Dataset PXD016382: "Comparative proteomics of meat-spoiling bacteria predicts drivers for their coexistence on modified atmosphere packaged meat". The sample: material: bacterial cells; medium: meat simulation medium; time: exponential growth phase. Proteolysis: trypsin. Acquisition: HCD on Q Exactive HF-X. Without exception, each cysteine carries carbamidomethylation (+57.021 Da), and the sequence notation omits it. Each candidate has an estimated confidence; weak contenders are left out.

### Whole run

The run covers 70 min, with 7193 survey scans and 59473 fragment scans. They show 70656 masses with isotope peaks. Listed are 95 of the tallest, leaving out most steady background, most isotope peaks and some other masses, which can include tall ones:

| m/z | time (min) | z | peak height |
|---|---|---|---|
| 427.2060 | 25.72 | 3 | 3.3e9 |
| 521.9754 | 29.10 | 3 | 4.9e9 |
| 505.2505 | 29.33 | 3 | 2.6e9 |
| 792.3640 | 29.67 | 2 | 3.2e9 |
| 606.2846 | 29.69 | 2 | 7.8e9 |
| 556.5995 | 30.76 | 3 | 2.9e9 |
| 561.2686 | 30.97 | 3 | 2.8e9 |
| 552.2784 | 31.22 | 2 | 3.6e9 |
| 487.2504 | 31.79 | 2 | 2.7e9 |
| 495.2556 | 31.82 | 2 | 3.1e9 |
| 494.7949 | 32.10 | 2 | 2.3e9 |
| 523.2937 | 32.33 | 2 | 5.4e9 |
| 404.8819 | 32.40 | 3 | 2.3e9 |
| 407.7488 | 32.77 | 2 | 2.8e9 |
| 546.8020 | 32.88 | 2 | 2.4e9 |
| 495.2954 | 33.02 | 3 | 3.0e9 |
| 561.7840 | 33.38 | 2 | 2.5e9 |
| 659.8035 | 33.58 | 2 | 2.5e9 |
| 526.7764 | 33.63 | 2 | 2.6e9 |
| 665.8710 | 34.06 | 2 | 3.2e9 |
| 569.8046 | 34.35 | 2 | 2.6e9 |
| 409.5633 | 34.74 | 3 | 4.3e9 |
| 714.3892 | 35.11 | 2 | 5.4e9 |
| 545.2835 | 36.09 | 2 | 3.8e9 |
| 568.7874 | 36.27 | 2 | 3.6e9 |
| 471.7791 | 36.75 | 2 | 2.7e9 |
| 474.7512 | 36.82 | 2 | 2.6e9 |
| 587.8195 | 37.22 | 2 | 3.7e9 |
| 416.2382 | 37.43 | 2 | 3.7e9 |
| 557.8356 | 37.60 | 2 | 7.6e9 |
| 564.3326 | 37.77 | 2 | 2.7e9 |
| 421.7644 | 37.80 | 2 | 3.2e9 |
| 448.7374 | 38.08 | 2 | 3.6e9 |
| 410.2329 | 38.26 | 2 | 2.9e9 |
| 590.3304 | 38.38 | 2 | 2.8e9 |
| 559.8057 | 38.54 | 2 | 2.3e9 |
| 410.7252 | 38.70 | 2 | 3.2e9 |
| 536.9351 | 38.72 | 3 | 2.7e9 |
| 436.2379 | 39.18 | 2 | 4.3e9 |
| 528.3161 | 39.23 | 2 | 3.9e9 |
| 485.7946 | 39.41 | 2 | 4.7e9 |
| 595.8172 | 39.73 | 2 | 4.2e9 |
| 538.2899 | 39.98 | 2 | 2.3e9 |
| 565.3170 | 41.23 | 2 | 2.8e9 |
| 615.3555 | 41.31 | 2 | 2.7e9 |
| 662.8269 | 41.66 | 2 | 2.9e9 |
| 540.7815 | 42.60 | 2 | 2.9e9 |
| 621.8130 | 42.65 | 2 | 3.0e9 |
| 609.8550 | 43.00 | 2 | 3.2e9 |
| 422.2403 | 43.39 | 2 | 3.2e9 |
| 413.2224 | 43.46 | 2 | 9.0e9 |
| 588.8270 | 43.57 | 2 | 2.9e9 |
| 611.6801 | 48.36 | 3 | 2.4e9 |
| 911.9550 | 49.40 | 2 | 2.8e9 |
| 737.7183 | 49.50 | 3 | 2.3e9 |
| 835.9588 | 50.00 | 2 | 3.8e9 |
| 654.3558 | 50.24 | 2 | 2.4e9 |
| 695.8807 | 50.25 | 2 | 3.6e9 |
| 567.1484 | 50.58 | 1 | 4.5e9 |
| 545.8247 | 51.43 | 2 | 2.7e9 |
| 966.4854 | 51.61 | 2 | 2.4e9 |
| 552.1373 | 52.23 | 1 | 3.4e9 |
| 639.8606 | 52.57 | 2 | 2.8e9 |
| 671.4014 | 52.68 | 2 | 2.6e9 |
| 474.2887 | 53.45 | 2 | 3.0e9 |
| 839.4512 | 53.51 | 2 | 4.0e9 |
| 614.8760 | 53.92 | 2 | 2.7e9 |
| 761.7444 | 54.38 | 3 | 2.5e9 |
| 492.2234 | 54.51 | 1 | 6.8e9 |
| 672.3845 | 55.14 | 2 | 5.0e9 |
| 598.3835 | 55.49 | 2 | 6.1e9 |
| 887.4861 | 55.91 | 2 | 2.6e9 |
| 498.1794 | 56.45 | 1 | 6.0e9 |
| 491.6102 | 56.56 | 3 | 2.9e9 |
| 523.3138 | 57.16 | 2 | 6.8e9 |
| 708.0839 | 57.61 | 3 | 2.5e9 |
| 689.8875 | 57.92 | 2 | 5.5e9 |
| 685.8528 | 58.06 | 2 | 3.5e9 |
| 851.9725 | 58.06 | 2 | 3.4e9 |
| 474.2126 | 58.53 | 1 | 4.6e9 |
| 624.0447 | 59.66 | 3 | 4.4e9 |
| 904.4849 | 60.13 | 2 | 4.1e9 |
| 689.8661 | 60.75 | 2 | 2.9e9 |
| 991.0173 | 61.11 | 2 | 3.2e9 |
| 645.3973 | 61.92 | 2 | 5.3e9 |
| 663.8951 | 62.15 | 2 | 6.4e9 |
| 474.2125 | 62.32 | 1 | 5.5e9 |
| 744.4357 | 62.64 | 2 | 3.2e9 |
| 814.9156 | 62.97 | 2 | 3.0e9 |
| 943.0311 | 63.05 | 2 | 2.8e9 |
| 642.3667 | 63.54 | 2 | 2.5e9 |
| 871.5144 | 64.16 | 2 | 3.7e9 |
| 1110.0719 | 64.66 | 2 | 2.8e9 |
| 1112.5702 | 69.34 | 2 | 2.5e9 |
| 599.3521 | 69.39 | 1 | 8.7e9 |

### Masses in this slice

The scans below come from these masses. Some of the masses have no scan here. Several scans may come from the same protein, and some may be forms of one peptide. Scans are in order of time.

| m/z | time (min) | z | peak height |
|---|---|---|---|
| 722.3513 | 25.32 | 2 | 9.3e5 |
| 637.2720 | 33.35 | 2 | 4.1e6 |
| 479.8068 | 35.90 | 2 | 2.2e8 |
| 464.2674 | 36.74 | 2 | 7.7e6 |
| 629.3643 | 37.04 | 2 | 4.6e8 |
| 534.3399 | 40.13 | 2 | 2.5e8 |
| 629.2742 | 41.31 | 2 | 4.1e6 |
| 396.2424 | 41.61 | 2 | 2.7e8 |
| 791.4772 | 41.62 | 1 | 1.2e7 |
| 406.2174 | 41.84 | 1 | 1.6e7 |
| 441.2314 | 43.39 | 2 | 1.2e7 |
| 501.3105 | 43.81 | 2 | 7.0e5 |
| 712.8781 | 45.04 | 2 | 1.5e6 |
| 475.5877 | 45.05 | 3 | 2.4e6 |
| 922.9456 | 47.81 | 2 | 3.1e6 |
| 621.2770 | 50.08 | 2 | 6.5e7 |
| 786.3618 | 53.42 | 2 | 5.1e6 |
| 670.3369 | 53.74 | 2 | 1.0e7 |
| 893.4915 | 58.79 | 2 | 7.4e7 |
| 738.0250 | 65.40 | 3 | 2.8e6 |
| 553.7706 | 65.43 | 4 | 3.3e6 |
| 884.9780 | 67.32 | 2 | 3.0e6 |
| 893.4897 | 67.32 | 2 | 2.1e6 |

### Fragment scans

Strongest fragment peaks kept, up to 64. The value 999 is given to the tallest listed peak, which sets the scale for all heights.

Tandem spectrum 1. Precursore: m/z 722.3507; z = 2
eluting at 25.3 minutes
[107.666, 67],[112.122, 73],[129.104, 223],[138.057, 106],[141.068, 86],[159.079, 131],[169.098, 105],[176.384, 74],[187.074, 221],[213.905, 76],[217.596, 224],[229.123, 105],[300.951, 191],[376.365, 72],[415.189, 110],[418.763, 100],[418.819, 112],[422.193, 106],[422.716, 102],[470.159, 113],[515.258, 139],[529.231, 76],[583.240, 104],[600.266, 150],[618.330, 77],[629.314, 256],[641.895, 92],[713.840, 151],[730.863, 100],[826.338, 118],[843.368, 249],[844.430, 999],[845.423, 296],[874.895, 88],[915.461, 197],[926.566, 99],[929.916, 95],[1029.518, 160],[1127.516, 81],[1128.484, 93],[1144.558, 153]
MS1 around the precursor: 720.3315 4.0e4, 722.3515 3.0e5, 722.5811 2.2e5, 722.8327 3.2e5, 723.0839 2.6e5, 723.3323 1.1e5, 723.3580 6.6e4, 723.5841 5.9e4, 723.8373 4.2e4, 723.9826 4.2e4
Candidates, best first: not identified

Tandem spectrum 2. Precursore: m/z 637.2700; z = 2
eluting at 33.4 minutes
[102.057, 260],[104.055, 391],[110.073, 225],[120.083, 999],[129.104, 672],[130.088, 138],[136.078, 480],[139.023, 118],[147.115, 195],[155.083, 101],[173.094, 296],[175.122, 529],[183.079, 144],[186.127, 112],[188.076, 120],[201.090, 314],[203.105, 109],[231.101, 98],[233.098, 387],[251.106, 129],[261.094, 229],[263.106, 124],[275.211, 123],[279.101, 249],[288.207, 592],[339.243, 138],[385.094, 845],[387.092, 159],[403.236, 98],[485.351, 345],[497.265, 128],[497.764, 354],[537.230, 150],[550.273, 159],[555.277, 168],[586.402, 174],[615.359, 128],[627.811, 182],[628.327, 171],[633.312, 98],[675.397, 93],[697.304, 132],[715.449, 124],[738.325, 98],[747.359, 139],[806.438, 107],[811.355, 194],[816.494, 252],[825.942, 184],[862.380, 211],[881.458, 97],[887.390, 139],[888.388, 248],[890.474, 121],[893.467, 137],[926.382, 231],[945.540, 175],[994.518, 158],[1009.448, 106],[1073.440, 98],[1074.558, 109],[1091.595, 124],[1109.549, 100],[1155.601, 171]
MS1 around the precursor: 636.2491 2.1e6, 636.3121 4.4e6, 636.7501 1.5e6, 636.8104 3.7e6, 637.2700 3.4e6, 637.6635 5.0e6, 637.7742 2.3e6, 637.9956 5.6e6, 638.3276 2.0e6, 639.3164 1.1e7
Candidates, best first:
1. EAFDNM(ox)M(ox)DIR (prob. 99%)
Source protein: ATP synthase subunit delta (atpH, A0A2R7ZYI1)
Marked peaks: 175.122 is y1, 288.207 is y2, 403.236 is y3, 550.273 is y4, 697.304 is y5, 811.355 is y6, 926.382 is y7, 537.230 is y8^2, 201.090 is b2, 633.312 is y5-CH4SO, 747.359 is y6-CH4SO, 862.380 is y7-CH4SO, 1009.448 is y8-CH4SO, 183.079 is b2-H2O, 102.057 is a1, 173.094 is a2, 104.055 is imm M, 120.083 is imm F
Probable co-eluting peptide: MEGKYEVEETETPLKK/3 at m/z 637.66, with 147.115 is y1, 261.094 is b2, 275.211 is y2, 485.351 is y4, 586.402 is y5, 715.449 is y6, 738.325 is b6, 816.494 is y7, 945.540 is y8

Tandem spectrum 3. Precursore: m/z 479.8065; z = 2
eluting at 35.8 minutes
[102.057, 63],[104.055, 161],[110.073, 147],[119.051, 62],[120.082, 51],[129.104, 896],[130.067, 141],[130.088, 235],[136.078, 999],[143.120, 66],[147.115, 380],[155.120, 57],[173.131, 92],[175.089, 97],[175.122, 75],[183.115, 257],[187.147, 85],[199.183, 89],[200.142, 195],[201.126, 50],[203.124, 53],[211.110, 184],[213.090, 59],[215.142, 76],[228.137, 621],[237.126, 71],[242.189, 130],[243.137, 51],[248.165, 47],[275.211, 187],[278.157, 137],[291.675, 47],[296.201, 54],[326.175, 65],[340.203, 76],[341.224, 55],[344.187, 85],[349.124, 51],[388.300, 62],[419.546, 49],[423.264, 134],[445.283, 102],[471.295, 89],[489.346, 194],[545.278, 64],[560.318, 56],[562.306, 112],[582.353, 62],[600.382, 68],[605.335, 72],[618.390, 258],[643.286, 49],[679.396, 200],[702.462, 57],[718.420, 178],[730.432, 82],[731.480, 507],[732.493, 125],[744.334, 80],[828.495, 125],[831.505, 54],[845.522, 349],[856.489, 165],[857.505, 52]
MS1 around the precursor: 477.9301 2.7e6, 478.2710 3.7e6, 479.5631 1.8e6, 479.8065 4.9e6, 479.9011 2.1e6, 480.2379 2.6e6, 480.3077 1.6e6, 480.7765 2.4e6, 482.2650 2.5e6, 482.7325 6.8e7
Candidates, best first:
1. LNLETLKK (prob. 99%)
Source protein: ATP synthase subunit delta (atpH, A0A2R7ZYI1)
Marked peaks: 147.115 is y1, 275.211 is y2, 388.300 is y3, 489.346 is y4, 618.390 is y5, 731.480 is y6, 845.522 is y7, 423.264 is y7^2, 228.137 is b2, 341.224 is b3, 129.104 is y1-H2O, 130.088 is y1-NH3, 600.382 is y5-H2O, 828.495 is y7-NH3, 211.110 is b2-NH3, 200.142 is a2, 471.295 is prec-NH3^2, 326.175 is int LET-H2O, 344.187 is int LET, 102.057 is imm E

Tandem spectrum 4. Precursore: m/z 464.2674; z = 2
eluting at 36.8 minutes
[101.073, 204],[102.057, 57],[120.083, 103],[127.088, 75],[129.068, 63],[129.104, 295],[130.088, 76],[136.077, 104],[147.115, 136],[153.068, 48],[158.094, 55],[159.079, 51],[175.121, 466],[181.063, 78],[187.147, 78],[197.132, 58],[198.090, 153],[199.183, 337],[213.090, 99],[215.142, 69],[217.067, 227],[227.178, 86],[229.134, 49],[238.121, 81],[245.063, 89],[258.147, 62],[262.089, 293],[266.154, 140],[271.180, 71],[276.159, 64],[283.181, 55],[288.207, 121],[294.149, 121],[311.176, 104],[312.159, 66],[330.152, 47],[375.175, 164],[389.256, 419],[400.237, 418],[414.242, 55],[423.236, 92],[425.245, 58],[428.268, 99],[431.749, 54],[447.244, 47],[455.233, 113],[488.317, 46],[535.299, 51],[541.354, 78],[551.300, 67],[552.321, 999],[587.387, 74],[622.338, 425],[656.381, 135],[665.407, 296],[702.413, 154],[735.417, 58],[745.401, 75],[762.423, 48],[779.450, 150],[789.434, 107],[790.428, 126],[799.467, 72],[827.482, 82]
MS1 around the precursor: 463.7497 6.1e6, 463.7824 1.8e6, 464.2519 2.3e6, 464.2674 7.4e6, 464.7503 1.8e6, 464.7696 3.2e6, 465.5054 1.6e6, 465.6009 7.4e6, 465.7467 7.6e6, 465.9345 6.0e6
Candidates, best first:
1. GAPDVLVEK (prob. 99%)
Source protein: Magnesium-transporting ATPase (CKN69_02960, A0A7Z8CZQ0)
Marked peaks: 147.115 is y1, 276.159 is y2, 488.317 is y4, 587.387 is y5, 702.413 is y6, 799.467 is y7, 400.237 is y7^2, 129.068 is b2, 129.104 is y1-H2O, 130.088 is y1-NH3, 258.147 is y2-H2O, 535.299 is b6-H2O, 101.073 is a2, 102.057 is imm E
Probable co-eluting peptide: M(ox)NIYTIR/2 at m/z 463.75, with 175.121 is y1, 262.089 is b2, 288.207 is y2, 375.175 is b3, 389.256 is y3, 552.321 is y4, 665.407 is y5, 779.450 is y6

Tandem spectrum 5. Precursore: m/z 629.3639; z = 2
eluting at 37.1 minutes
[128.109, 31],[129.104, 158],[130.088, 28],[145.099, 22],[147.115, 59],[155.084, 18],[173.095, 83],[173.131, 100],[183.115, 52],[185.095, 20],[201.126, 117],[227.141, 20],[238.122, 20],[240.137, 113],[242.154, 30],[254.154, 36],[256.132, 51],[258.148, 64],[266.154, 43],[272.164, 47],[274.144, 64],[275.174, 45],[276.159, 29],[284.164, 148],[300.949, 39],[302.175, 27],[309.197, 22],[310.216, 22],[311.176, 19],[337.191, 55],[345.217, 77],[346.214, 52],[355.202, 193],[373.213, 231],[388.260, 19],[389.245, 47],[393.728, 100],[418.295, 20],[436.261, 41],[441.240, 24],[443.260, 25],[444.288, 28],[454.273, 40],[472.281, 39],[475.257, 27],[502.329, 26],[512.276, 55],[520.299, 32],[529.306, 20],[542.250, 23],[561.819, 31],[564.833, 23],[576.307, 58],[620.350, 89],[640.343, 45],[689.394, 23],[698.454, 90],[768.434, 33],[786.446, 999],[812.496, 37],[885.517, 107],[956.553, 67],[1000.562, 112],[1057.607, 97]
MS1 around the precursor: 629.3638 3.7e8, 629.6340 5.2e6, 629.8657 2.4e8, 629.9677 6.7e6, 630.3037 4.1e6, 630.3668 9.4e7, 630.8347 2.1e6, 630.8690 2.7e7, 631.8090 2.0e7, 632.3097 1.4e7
Candidates, best first:
1. VTTAVPLTEAQK (prob. 99%)
Source protein: ATP synthase subunit delta (atpH, A0A2R7ZYI1)
Marked peaks: 147.115 is y1, 275.174 is y2, 346.214 is y3, 475.257 is y4, 576.307 is y5, 689.394 is y6, 786.446 is y7, 393.728 is y7^2, 885.517 is y8, 443.260 is y8^2, 956.553 is y9, 1057.607 is y10, 529.306 is y10^2, 201.126 is b2, 302.175 is b3, 373.213 is b4, 472.281 is b5, 129.104 is y1-H2O, 130.088 is y1-NH3, 258.148 is y2-NH3, 768.434 is y7-H2O, 520.299 is y10-H2O^2, 183.115 is b2-H2O, 284.164 is b3-H2O, 355.202 is b4-H2O, 454.273 is b5-H2O, 173.131 is a2, 345.217 is a4, 444.288 is a5, 145.099 is int TA-CO, 155.084 is int TA-H2O, 173.095 is int TA, 254.154 is int TAV-H2O, 256.132 is int TTA-H2O, 272.164 is int TAV, 274.144 is int TTA, 310.216 is int VPL, 441.240 is int PLTE, 512.276 is int PLTEA, 640.343 is int PLTEAQ

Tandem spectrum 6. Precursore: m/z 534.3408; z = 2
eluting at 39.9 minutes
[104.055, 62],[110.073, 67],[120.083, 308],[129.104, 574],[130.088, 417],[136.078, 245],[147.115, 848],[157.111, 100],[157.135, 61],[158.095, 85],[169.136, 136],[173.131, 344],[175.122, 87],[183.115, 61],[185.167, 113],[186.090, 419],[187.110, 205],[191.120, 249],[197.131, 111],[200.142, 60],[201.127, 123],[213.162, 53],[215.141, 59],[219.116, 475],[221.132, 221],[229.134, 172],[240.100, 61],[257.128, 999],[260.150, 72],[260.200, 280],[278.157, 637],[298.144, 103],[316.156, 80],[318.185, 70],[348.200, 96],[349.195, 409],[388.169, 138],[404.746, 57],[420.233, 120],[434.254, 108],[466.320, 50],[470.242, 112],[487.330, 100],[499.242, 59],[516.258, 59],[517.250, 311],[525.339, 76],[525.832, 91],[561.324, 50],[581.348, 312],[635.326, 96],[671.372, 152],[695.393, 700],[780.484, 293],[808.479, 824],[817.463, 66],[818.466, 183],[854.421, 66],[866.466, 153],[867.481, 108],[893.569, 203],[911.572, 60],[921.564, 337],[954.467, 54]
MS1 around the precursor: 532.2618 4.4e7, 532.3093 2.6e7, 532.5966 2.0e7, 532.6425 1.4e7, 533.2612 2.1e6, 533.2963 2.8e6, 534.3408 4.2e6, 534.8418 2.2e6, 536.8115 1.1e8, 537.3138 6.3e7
Candidates, best first:
1. RPIVDNLIK (prob. 99%)
Source protein: ATP synthase subunit delta (atpH, A0A2R7ZYI1)
Marked peaks: 147.115 is y1, 260.200 is y2, 487.330 is y4, 911.572 is y8, 466.320 is b4, 581.348 is b5, 695.393 is b6, 348.200 is b6^2, 808.479 is b7, 404.746 is b7^2, 921.564 is b8, 129.104 is y1-H2O, 130.088 is y1-NH3, 780.484 is a7, 893.569 is a8, 525.339 is prec-H2O^2, 525.832 is prec-NH3^2

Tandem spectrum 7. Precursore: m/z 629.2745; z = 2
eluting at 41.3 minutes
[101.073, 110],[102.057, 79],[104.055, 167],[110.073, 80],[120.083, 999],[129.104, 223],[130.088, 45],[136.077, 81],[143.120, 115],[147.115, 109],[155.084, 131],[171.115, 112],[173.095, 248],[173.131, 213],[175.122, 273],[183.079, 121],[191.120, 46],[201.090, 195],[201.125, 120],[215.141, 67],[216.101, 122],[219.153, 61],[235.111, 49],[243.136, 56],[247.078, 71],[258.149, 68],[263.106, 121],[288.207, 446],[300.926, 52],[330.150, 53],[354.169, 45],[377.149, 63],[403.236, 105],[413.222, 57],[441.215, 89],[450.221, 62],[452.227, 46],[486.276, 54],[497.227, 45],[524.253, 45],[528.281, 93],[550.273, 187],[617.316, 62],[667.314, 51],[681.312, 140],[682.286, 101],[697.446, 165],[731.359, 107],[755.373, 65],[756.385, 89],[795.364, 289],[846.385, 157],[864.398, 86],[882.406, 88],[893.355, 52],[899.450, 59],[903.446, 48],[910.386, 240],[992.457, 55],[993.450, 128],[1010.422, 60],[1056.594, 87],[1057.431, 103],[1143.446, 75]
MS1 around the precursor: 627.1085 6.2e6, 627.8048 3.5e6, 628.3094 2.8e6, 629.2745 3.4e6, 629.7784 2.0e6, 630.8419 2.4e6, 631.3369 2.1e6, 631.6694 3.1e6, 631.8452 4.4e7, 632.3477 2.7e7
Relative to scan 2, the neutral mass is about 15.99 Da lighter. The peaks in common include scan 2's b2, y1, y2, y3 and y4. Moved by the same mass: that scan's y5 to 681.312, y6 to 795.364, y7 to 910.386.
Candidates, best first:
1. EAFDNMM(ox)DIR (prob. 95%)
Source protein: ATP synthase subunit delta (atpH, A0A2R7ZYI1)
Marked peaks: 175.122 is y1, 288.207 is y2, 403.236 is y3, 550.273 is y4, 681.312 is y5, 795.364 is y6, 910.386 is y7, 201.090 is b2, 486.276 is y4-CH4SO, 617.316 is y5-CH4SO, 731.359 is y6-CH4SO, 846.385 is y7-CH4SO, 893.355 is y7-NH3, 183.079 is b2-H2O, 330.150 is b3-H2O, 102.057 is a1, 173.095 is a2, 235.111 is int FD-CO, 263.106 is int FD, 377.149 is int FDN, 104.055 is imm M, 120.083 is imm F

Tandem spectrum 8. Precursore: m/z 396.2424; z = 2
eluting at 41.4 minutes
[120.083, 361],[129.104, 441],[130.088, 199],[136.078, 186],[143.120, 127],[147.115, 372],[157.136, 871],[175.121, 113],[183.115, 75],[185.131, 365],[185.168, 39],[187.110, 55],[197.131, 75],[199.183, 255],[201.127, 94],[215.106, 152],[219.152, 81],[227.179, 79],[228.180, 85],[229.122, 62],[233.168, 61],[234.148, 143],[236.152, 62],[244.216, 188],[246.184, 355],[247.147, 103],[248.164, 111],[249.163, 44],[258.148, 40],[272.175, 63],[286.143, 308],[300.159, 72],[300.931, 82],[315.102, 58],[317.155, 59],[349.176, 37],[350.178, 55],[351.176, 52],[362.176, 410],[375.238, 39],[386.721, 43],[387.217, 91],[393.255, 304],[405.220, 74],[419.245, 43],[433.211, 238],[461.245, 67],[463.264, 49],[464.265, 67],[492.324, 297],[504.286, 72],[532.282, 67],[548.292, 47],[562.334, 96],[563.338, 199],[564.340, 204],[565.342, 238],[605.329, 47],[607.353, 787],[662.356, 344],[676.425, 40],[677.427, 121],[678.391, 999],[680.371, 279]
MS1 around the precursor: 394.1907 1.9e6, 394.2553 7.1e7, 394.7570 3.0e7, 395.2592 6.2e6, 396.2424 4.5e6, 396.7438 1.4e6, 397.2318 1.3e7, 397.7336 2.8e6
Candidates, best first:
1. LADVFVK (prob. 99%)
Source protein: ATP synthase subunit delta (atpH, A0A2R7ZYI1)
Marked peaks: 147.115 is y1, 246.184 is y2, 393.255 is y3, 492.324 is y4, 607.353 is y5, 678.391 is y6, 185.131 is b2, 300.159 is b3, 129.104 is y1-H2O, 130.088 is y1-NH3, 157.136 is a2, 187.110 is int DV-CO, 215.106 is int DV, 219.152 is int VF-CO, 247.147 is int VF, 286.143 is int ADV, 362.176 is int DVF, 433.211 is int ADVF, 461.245 is int DVFV, 120.083 is imm F

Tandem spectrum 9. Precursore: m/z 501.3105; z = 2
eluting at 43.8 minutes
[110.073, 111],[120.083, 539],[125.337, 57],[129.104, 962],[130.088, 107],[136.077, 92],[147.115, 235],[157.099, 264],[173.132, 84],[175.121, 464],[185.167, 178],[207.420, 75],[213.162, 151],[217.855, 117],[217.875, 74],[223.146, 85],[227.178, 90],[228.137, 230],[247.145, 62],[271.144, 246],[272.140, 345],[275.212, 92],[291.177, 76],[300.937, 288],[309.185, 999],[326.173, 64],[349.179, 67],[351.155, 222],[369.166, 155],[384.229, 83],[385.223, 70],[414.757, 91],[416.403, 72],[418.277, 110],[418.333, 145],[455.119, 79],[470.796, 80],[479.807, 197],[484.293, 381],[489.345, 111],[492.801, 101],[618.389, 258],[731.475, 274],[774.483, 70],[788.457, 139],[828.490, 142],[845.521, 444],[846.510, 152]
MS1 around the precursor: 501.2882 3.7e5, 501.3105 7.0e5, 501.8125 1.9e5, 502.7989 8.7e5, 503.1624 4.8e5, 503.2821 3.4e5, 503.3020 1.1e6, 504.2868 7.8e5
Compared with scan 3, this peptide measures about 43.01 Da heavier. The peaks in common include that scan's y1, y2, y4, y5, y6 and y7. Moved by the same mass: scan 3's b2 to 271.144, b3 to 384.229.
Candidates, best first:
1. (carb)-LNLETLKK (prob. 90%)
Source protein: ATP synthase subunit delta (atpH, A0A2R7ZYI1)
Marked peaks: 147.115 is y1, 275.212 is y2, 489.345 is y4, 618.389 is y5, 731.475 is y6, 845.521 is y7, 157.099 is b1, 271.144 is b2, 384.229 is b3, 130.088 is y1-NH3, 828.490 is y7-NH3, 129.104 is a1, 492.801 is prec-NH3^2

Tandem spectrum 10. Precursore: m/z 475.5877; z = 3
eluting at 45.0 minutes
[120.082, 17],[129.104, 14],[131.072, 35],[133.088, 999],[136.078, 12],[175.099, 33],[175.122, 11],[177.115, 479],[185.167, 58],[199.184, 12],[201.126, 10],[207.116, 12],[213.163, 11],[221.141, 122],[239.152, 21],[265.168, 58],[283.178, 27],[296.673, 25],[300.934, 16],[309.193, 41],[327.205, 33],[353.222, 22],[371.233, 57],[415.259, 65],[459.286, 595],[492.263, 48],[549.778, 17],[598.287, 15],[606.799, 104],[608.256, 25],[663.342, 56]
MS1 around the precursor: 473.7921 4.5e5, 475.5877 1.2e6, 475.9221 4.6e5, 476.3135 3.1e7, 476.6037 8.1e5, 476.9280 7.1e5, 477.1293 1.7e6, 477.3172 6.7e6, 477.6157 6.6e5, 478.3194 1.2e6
Candidates, best first:
1. VLNDYLDFNRR (prob. 90%)
Source protein: QueT transporter family protein (CKN69_09025, A0A2R7ZVM2)
Marked peaks: 175.122 is y1, 296.673 is y4^2, 492.263 is y7^2, 549.778 is y8^2, 606.799 is y9^2, 663.342 is y10^2, 213.163 is b2, 327.205 is b3, 598.287 is y9-NH3^2, 309.193 is b3-H2O, 185.167 is a2, 120.082 is imm F, 136.078 is imm Y

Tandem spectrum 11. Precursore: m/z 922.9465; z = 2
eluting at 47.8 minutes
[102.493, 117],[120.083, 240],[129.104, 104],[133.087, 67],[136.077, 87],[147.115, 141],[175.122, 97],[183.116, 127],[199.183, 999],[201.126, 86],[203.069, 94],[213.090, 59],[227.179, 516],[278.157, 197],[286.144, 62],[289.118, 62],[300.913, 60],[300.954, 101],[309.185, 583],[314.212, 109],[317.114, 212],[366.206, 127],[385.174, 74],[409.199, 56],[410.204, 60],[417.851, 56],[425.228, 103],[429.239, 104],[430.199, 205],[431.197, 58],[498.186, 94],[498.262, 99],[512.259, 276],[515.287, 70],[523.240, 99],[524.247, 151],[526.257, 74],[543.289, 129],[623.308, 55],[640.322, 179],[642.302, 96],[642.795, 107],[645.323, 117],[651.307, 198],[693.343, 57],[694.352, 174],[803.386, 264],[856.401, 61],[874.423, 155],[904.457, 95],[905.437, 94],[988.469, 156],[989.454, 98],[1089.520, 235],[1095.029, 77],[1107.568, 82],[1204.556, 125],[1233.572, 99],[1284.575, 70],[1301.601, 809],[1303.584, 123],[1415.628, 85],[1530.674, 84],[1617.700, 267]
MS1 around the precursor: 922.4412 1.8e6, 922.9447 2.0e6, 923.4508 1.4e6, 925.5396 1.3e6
Candidates, best first:
1. IISDNPDTNAYQSFMK picked at isotope +1 (prob. 99%)
Source protein: Magnesium-transporting ATPase (CKN69_02960, A0A7Z8CZQ0)
Marked peaks: 147.115 is y1, 278.157 is y2, 425.228 is y3, 512.259 is y4, 640.322 is y5, 803.386 is y6, 874.423 is y7, 988.469 is y8, 1089.520 is y9, 1301.601 is y11, 651.307 is y11^2, 1530.674 is y13, 1617.700 is y14, 227.179 is b2, 314.212 is b3, 429.239 is b4, 543.289 is b5, 1204.556 is b11, 129.104 is y1-H2O, 1284.575 is y11-NH3, 642.302 is y11-H2O^2, 642.795 is y11-NH3^2, 526.257 is b5-NH3, 623.308 is b6-NH3, 199.183 is a2, 515.287 is a5, 183.116 is int IS-H2O, 201.126 is int IS, 203.069 is int SD, 213.090 is int PD, 317.114 is int SDN, 430.199 is int ISDN, 120.083 is imm F, 136.077 is imm Y

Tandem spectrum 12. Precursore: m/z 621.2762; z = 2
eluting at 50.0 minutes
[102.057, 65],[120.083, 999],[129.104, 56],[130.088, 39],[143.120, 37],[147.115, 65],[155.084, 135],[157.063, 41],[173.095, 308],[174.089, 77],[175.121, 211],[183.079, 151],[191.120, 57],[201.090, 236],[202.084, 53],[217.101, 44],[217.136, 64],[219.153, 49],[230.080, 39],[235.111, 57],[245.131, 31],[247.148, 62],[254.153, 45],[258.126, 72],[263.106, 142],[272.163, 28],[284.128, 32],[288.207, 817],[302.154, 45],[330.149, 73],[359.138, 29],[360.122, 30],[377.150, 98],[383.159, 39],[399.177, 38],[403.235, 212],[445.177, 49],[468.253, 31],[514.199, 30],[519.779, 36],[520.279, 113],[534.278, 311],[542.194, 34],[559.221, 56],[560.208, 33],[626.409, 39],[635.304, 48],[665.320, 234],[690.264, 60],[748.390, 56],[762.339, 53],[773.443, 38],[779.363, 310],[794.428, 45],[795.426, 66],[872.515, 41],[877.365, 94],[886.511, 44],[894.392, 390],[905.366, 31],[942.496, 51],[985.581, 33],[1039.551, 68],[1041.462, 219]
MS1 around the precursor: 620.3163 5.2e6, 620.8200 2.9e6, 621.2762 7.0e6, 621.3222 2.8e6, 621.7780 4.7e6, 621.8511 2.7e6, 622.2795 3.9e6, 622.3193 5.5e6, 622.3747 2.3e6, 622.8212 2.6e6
Against scan 7, the neutral mass is about 16.00 Da lighter. Recurring here: that scan's b2, y1, y2 and y3. Moved by the same mass: scan 7's y4 to 534.278, y5 to 665.320, y6 to 779.363, y7 to 894.392.
Candidates, best first:
1. EAFDNMMDIR (prob. 99%)
Source protein: ATP synthase subunit delta (atpH, A0A2R7ZYI1)
Marked peaks: 175.121 is y1, 288.207 is y2, 403.235 is y3, 534.278 is y4, 665.320 is y5, 779.363 is y6, 894.392 is y7, 1041.462 is y8, 201.090 is b2, 762.339 is y6-NH3, 877.365 is y7-NH3, 183.079 is b2-H2O, 330.149 is b3-H2O, 445.177 is b4-H2O, 559.221 is b5-H2O, 560.208 is b5-NH3, 690.264 is b6-H2O, 102.057 is a1, 173.095 is a2, 202.084 is int DN-CO, 230.080 is int DN, 235.111 is int FD-CO, 263.106 is int FD, 377.150 is int FDN, 120.083 is imm F
Probable co-eluting peptide: ASIVVM(ox)GPLLAR/2 at m/z 621.87, with 272.163 is b3, 626.409 is y6, 773.443 is y7, 872.515 is y8

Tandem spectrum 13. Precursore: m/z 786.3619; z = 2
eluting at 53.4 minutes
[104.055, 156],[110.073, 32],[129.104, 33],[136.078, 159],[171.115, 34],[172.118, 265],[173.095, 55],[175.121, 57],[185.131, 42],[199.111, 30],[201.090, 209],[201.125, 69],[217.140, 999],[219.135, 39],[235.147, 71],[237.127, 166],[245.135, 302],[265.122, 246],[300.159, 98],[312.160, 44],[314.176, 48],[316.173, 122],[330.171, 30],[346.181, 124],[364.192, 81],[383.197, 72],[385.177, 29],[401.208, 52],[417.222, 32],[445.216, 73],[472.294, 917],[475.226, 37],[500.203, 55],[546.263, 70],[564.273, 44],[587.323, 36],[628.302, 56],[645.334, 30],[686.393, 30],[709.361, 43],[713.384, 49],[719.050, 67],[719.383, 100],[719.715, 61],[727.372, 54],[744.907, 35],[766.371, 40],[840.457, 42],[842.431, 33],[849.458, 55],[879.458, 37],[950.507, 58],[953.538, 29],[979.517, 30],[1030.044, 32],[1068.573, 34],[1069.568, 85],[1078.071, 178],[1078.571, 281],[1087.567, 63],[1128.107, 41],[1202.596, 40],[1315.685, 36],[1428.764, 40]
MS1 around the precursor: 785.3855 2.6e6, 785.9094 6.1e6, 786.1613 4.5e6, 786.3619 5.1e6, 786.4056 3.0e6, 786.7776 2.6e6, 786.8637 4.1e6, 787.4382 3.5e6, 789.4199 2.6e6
Candidates, best first:
1. MGDM(ox)ELIVDEFEK (prob. 50%)
2. M(ox)GDMELIVDEFEK (prob. 10%)
The site of the modification is ambiguous.
Source protein: ATP synthase subunit delta (atpH, A0A2R7ZYI1), if the peptide is right
Marked peaks for the leading candidate: 766.371 is y6, 879.458 is y7, 104.055 is imm M

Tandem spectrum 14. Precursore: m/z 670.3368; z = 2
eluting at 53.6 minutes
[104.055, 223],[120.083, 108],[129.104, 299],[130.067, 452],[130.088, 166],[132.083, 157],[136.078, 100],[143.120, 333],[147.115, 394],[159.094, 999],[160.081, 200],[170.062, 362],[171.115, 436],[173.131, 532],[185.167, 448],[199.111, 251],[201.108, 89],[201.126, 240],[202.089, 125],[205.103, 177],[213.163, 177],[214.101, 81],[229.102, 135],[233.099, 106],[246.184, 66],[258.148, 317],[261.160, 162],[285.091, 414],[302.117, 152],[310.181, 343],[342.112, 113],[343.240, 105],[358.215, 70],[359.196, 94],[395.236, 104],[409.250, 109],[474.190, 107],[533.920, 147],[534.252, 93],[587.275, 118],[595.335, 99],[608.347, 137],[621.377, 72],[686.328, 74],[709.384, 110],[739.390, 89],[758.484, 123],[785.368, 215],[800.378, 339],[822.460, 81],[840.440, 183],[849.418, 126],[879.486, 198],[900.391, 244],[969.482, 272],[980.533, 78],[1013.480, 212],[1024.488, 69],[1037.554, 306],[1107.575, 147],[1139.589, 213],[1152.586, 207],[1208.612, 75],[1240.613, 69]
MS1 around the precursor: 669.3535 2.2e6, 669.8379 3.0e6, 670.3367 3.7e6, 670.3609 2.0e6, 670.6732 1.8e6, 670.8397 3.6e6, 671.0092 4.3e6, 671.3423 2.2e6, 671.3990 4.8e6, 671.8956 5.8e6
Candidates, best first:
1. WDGTGLNWVYK picked at isotope +1 (prob. 90%)
Source protein: Peptide ABC transporter substrate-binding protein (CKN69_08225, A0A2R7ZZ86)
Marked peaks: 147.115 is y1, 310.181 is y2, 409.250 is y3, 595.335 is y4, 709.384 is y5, 822.460 is y6, 879.486 is y7, 980.533 is y8, 1037.554 is y9, 1152.586 is y10, 302.117 is b2, 129.104 is y1-H2O, 130.088 is y1-NH3, 136.078 is imm Y, 159.094 is imm W

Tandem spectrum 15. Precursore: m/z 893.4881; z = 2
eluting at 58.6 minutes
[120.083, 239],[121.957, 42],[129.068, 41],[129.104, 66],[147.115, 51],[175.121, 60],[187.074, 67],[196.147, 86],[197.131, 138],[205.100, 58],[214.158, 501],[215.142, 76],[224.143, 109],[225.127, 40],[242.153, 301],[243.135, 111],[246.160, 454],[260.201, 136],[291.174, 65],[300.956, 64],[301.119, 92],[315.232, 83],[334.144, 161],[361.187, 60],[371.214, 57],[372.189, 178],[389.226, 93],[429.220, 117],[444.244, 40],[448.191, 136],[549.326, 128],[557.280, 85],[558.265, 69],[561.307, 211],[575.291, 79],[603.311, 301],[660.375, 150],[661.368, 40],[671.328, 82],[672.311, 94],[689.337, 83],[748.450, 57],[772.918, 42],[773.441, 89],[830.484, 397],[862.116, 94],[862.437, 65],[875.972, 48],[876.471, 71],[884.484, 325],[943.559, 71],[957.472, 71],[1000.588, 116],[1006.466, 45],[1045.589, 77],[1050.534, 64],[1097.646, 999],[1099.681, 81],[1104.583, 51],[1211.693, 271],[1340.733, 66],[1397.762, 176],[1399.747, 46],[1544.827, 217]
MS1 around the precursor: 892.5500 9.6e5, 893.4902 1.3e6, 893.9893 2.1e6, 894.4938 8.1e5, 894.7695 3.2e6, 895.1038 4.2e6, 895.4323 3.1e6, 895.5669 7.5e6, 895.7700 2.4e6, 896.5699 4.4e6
Candidates, best first:
1. QIFGENPGLGLVLSDAR (prob. 99%)
Source protein: ATP synthase subunit delta (atpH, A0A2R7ZYI1)
Marked peaks: 175.121 is y1, 246.160 is y2, 361.187 is y3, 561.307 is y5, 660.375 is y6, 830.484 is y8, 1000.588 is y10, 1097.646 is y11, 549.326 is y11^2, 1211.693 is y12, 1340.733 is y13, 1397.762 is y14, 1544.827 is y15, 772.918 is y15^2, 242.153 is b2, 389.226 is b3, 575.291 is b5, 689.337 is b6, 224.143 is b2-H2O, 225.127 is b2-NH3, 371.214 is b3-H2O, 429.220 is b4-NH3, 557.280 is b5-H2O, 558.265 is b5-NH3, 671.328 is b6-H2O, 672.311 is b6-NH3, 214.158 is a2, 884.484 is prec-H2O^2, 187.074 is int GE, 205.100 is int FG, 301.119 is int GEN, 334.144 is int FGE, 448.191 is int FGEN, 120.083 is imm F

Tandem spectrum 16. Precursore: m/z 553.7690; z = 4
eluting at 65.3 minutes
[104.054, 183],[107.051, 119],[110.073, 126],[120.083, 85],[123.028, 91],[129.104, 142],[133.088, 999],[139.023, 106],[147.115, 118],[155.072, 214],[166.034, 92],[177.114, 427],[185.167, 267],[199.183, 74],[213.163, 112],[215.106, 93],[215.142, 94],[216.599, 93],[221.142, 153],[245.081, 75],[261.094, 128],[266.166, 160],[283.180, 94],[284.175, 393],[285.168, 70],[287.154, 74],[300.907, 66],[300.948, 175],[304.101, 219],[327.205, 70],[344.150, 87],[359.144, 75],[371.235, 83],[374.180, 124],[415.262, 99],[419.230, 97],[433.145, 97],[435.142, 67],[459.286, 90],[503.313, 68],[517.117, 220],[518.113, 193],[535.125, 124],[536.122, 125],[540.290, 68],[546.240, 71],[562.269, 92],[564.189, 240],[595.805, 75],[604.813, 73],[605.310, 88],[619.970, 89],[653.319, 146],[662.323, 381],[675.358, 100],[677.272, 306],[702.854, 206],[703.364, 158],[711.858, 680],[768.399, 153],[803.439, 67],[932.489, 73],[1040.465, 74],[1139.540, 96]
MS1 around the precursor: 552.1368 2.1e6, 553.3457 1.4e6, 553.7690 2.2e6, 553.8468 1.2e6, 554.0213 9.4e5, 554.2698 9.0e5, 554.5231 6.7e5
Candidates, best first:
1. MGDMELIVDEFEKLYDHK (prob. 99%)
Source protein: ATP synthase subunit delta (atpH, A0A2R7ZYI1)
Marked peaks: 147.115 is y1, 284.175 is y2, 562.269 is y4, 675.358 is y5, 803.439 is y6, 932.489 is y7, 540.290 is y8^2, 604.813 is y9^2, 662.323 is y10^2, 711.858 is y11^2, 768.399 is y12^2, 304.101 is b3, 435.142 is b4, 564.189 is b5, 677.272 is b6, 129.104 is y1-H2O, 266.166 is y2-H2O, 595.805 is y9-H2O^2, 653.319 is y10-H2O^2, 702.854 is y11-H2O^2, 344.150 is int VDE, 371.235 is int EKL, 374.180 is int MEL, 433.145 is int GDME, 104.054 is imm M, 110.073 is imm H, 120.083 is imm F, 605.310 is y9^2 M+1

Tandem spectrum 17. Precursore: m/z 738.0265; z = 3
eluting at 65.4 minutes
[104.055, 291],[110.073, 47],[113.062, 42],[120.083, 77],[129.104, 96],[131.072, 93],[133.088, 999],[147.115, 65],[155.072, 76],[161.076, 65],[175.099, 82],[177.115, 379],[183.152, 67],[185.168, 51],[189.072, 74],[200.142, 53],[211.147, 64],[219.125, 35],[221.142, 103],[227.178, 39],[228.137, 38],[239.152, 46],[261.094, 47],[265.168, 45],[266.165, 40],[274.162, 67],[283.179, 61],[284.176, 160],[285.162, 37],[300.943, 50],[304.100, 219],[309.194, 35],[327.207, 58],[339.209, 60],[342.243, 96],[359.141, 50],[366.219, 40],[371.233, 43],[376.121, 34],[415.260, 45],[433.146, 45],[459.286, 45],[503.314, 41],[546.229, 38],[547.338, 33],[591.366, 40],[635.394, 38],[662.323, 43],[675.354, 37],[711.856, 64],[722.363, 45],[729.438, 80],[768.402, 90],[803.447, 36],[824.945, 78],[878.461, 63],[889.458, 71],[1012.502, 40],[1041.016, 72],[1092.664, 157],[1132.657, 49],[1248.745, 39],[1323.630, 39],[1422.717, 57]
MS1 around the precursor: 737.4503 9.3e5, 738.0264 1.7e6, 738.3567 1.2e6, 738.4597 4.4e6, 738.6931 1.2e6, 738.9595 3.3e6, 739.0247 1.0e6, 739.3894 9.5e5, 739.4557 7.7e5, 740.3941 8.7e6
Same neutral mass as scan 16, at another charge and at about the same time. Shared peaks include that scan's b3, y1, y2, y5, y6, y10^2, y11^2 and y12^2.
Candidates, best first:
1. MGDMELIVDEFEKLYDHK (prob. 99%)
Source protein: ATP synthase subunit delta (atpH, A0A2R7ZYI1)
Marked peaks: 147.115 is y1, 284.176 is y2, 675.354 is y5, 803.447 is y6, 1323.630 is y10, 662.323 is y10^2, 1422.717 is y11, 711.856 is y11^2, 768.402 is y12^2, 824.945 is y13^2, 889.458 is y14^2, 1012.502 is y16^2, 1041.016 is y17^2, 189.072 is b2, 304.100 is b3, 129.104 is y1-H2O, 266.165 is y2-H2O, 161.076 is a2, 371.233 is int EKL, 376.121 is int DME, 433.146 is int GDME, 104.055 is imm M, 110.073 is imm H, 120.083 is imm F

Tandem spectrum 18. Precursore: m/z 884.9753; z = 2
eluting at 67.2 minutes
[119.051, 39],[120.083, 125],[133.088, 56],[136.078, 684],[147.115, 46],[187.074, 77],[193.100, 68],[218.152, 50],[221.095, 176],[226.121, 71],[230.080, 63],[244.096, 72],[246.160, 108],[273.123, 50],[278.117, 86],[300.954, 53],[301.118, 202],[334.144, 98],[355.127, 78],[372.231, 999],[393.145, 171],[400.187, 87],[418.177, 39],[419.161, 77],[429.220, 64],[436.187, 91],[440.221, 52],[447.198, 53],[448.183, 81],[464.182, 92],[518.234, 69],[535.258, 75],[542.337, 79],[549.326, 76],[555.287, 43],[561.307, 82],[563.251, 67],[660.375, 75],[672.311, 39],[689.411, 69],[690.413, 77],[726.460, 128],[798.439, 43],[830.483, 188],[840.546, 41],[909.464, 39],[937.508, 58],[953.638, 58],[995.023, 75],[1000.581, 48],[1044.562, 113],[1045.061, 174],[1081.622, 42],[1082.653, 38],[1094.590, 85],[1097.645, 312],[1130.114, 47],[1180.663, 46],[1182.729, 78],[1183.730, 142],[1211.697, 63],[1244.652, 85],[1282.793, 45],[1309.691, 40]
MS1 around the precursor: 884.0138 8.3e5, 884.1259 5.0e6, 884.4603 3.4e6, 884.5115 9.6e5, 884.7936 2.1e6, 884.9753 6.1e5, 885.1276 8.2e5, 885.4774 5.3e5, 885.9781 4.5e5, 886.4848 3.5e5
Against scan 15, the neutral mass is about 17.03 Da lighter. Recurring here: scan 15's y2, y5, y6, y8, y11, y11^2 and y12. Moved by the same mass: that scan's b6 to 672.311.
Candidates, best first:
1. Q(-nh3)IFGENPGLGLVLSDAR (prob. 55%)
2. QIFGEN(-nh3)PGLGLVLSDAR (prob. 10%)
The site of the modification is ambiguous.
Source protein: ATP synthase subunit delta (atpH, A0A2R7ZYI1), if the peptide is right
Marked peaks for the leading candidate: 246.160 is y2, 561.307 is y5, 660.375 is y6, 830.483 is y8, 1097.645 is y11, 549.326 is y11^2, 1211.697 is y12, 429.220 is b4, 672.311 is b6, 120.083 is imm F

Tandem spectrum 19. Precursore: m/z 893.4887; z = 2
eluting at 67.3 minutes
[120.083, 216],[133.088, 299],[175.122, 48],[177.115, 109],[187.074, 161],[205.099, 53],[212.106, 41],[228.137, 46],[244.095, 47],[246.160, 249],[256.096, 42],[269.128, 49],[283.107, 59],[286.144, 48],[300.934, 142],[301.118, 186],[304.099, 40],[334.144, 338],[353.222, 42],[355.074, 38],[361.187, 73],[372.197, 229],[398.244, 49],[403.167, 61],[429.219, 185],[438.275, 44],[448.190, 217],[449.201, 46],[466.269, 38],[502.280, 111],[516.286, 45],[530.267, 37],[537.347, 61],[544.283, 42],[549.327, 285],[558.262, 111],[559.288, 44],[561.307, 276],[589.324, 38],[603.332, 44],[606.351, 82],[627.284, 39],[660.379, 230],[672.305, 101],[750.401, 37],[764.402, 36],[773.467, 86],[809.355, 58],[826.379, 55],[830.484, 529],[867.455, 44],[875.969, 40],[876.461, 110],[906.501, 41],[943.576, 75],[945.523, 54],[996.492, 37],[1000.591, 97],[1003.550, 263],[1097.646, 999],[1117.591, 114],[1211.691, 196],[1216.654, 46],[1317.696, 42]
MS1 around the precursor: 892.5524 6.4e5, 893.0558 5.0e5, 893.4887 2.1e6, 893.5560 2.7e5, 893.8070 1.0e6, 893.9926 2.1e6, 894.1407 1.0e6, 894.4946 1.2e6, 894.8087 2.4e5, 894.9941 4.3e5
The same precursor as scan 15, but 9 min later. The peaks in common include scan 15's y3, y5, y6, y8, y10, y11, y11^2 and y12.
Candidates, best first:
1. QIFGENPGLGLVLSDAR (prob. 70%)
2. QIFADNPGLGLVLSDAR (prob. 30%)
More than one peptide fits the precursor and some of the fragments.
Source protein: ATP synthase subunit delta (atpH, A0A2R7ZYI1), if the peptide is right
Marked peaks for the leading candidate: 175.122 is y1, 246.160 is y2, 361.187 is y3, 561.307 is y5, 660.379 is y6, 773.467 is y7, 830.484 is y8, 943.576 is y9, 1000.591 is y10, 1097.646 is y11, 549.327 is y11^2, 1211.691 is y12, 606.351 is y12^2, 544.283 is y5-NH3, 764.402 is y15-NH3^2, 372.197 is b3-NH3, 429.219 is b4-NH3, 558.262 is b5-NH3, 672.305 is b6-NH3, 826.379 is b8-NH3, 996.492 is b10-NH3, 187.074 is int GE, 205.099 is int FG, 212.106 is int NP, 228.137 is int GLG, 244.095 is int EN, 269.128 is int NPG, 283.107 is int GEN-H2O, 301.118 is int GEN, 334.144 is int FGE, 438.275 is int PGLGL, 448.190 is int FGEN, 537.347 is int PGLGLV, 120.083 is imm F

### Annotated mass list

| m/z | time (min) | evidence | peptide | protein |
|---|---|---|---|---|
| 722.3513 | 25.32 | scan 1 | unknown | - |
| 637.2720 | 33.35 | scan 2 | EAFDNM(ox)M(ox)DIR | atpH |
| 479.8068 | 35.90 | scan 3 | LNLETLKK | atpH |
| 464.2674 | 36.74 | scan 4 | GAPDVLVEK | Magnesium-transporting ATPase (A0A7Z8CZQ0) |
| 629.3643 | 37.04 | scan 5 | VTTAVPLTEAQK | atpH |
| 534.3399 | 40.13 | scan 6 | RPIVDNLIK | atpH |
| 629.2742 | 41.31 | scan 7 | EAFDNMM(ox)DIR | atpH |
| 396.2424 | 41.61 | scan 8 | LADVFVK | atpH |
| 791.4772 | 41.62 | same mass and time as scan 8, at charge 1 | LADVFVK | atpH |
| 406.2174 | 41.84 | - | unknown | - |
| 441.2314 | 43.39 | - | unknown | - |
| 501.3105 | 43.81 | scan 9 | (carb)-LNLETLKK | atpH |
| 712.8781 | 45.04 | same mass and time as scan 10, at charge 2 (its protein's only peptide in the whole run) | VLNDYLDFNRR | QueT transporter family protein (A0A2R7ZVM2) (rests on one peptide) |
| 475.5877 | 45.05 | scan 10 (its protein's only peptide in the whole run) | VLNDYLDFNRR | QueT transporter family protein (A0A2R7ZVM2) (rests on one peptide) |
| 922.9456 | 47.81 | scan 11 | IISDNPDTNAYQSFMK picked at isotope +1 | Magnesium-transporting ATPase (A0A7Z8CZQ0) |
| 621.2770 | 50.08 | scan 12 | EAFDNMMDIR | atpH |
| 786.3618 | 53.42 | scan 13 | MGDM(ox)ELIVDEFEK (only a guess) | atpH, if the peptide is right |
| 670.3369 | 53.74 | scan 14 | WDGTGLNWVYK picked at isotope +1 | Peptide ABC transporter substrate-binding protein (A0A2R7ZZ86) |
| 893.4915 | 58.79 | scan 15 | QIFGENPGLGLVLSDAR | atpH |
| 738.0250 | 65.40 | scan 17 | MGDMELIVDEFEKLYDHK | atpH |
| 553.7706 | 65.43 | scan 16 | MGDMELIVDEFEKLYDHK | atpH |
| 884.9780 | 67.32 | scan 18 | Q(-nh3)IFGENPGLGLVLSDAR (uncertain) | atpH, if the peptide is right |
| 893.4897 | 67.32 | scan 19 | QIFGENPGLGLVLSDAR (uncertain) | atpH, if the peptide is right |

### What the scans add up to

- Scans 2, 3, 5, 6, 7, 8, 9, 12, 15, 16 and 17: 7 peptides of ATP synthase subunit delta (atpH, A0A2R7ZYI1). These scans cover residues 28-54, 61-69, 88-105, 113-124, 127-133 and 169-176 of its 180 residues. Scans 13, 18 and 19 may belong here too.
- Scans 4 and 11: 2 peptides of Magnesium-transporting ATPase (CKN69_02960, A0A7Z8CZQ0). These scans cover residues 384-399 and 477-485 of its 921 residues.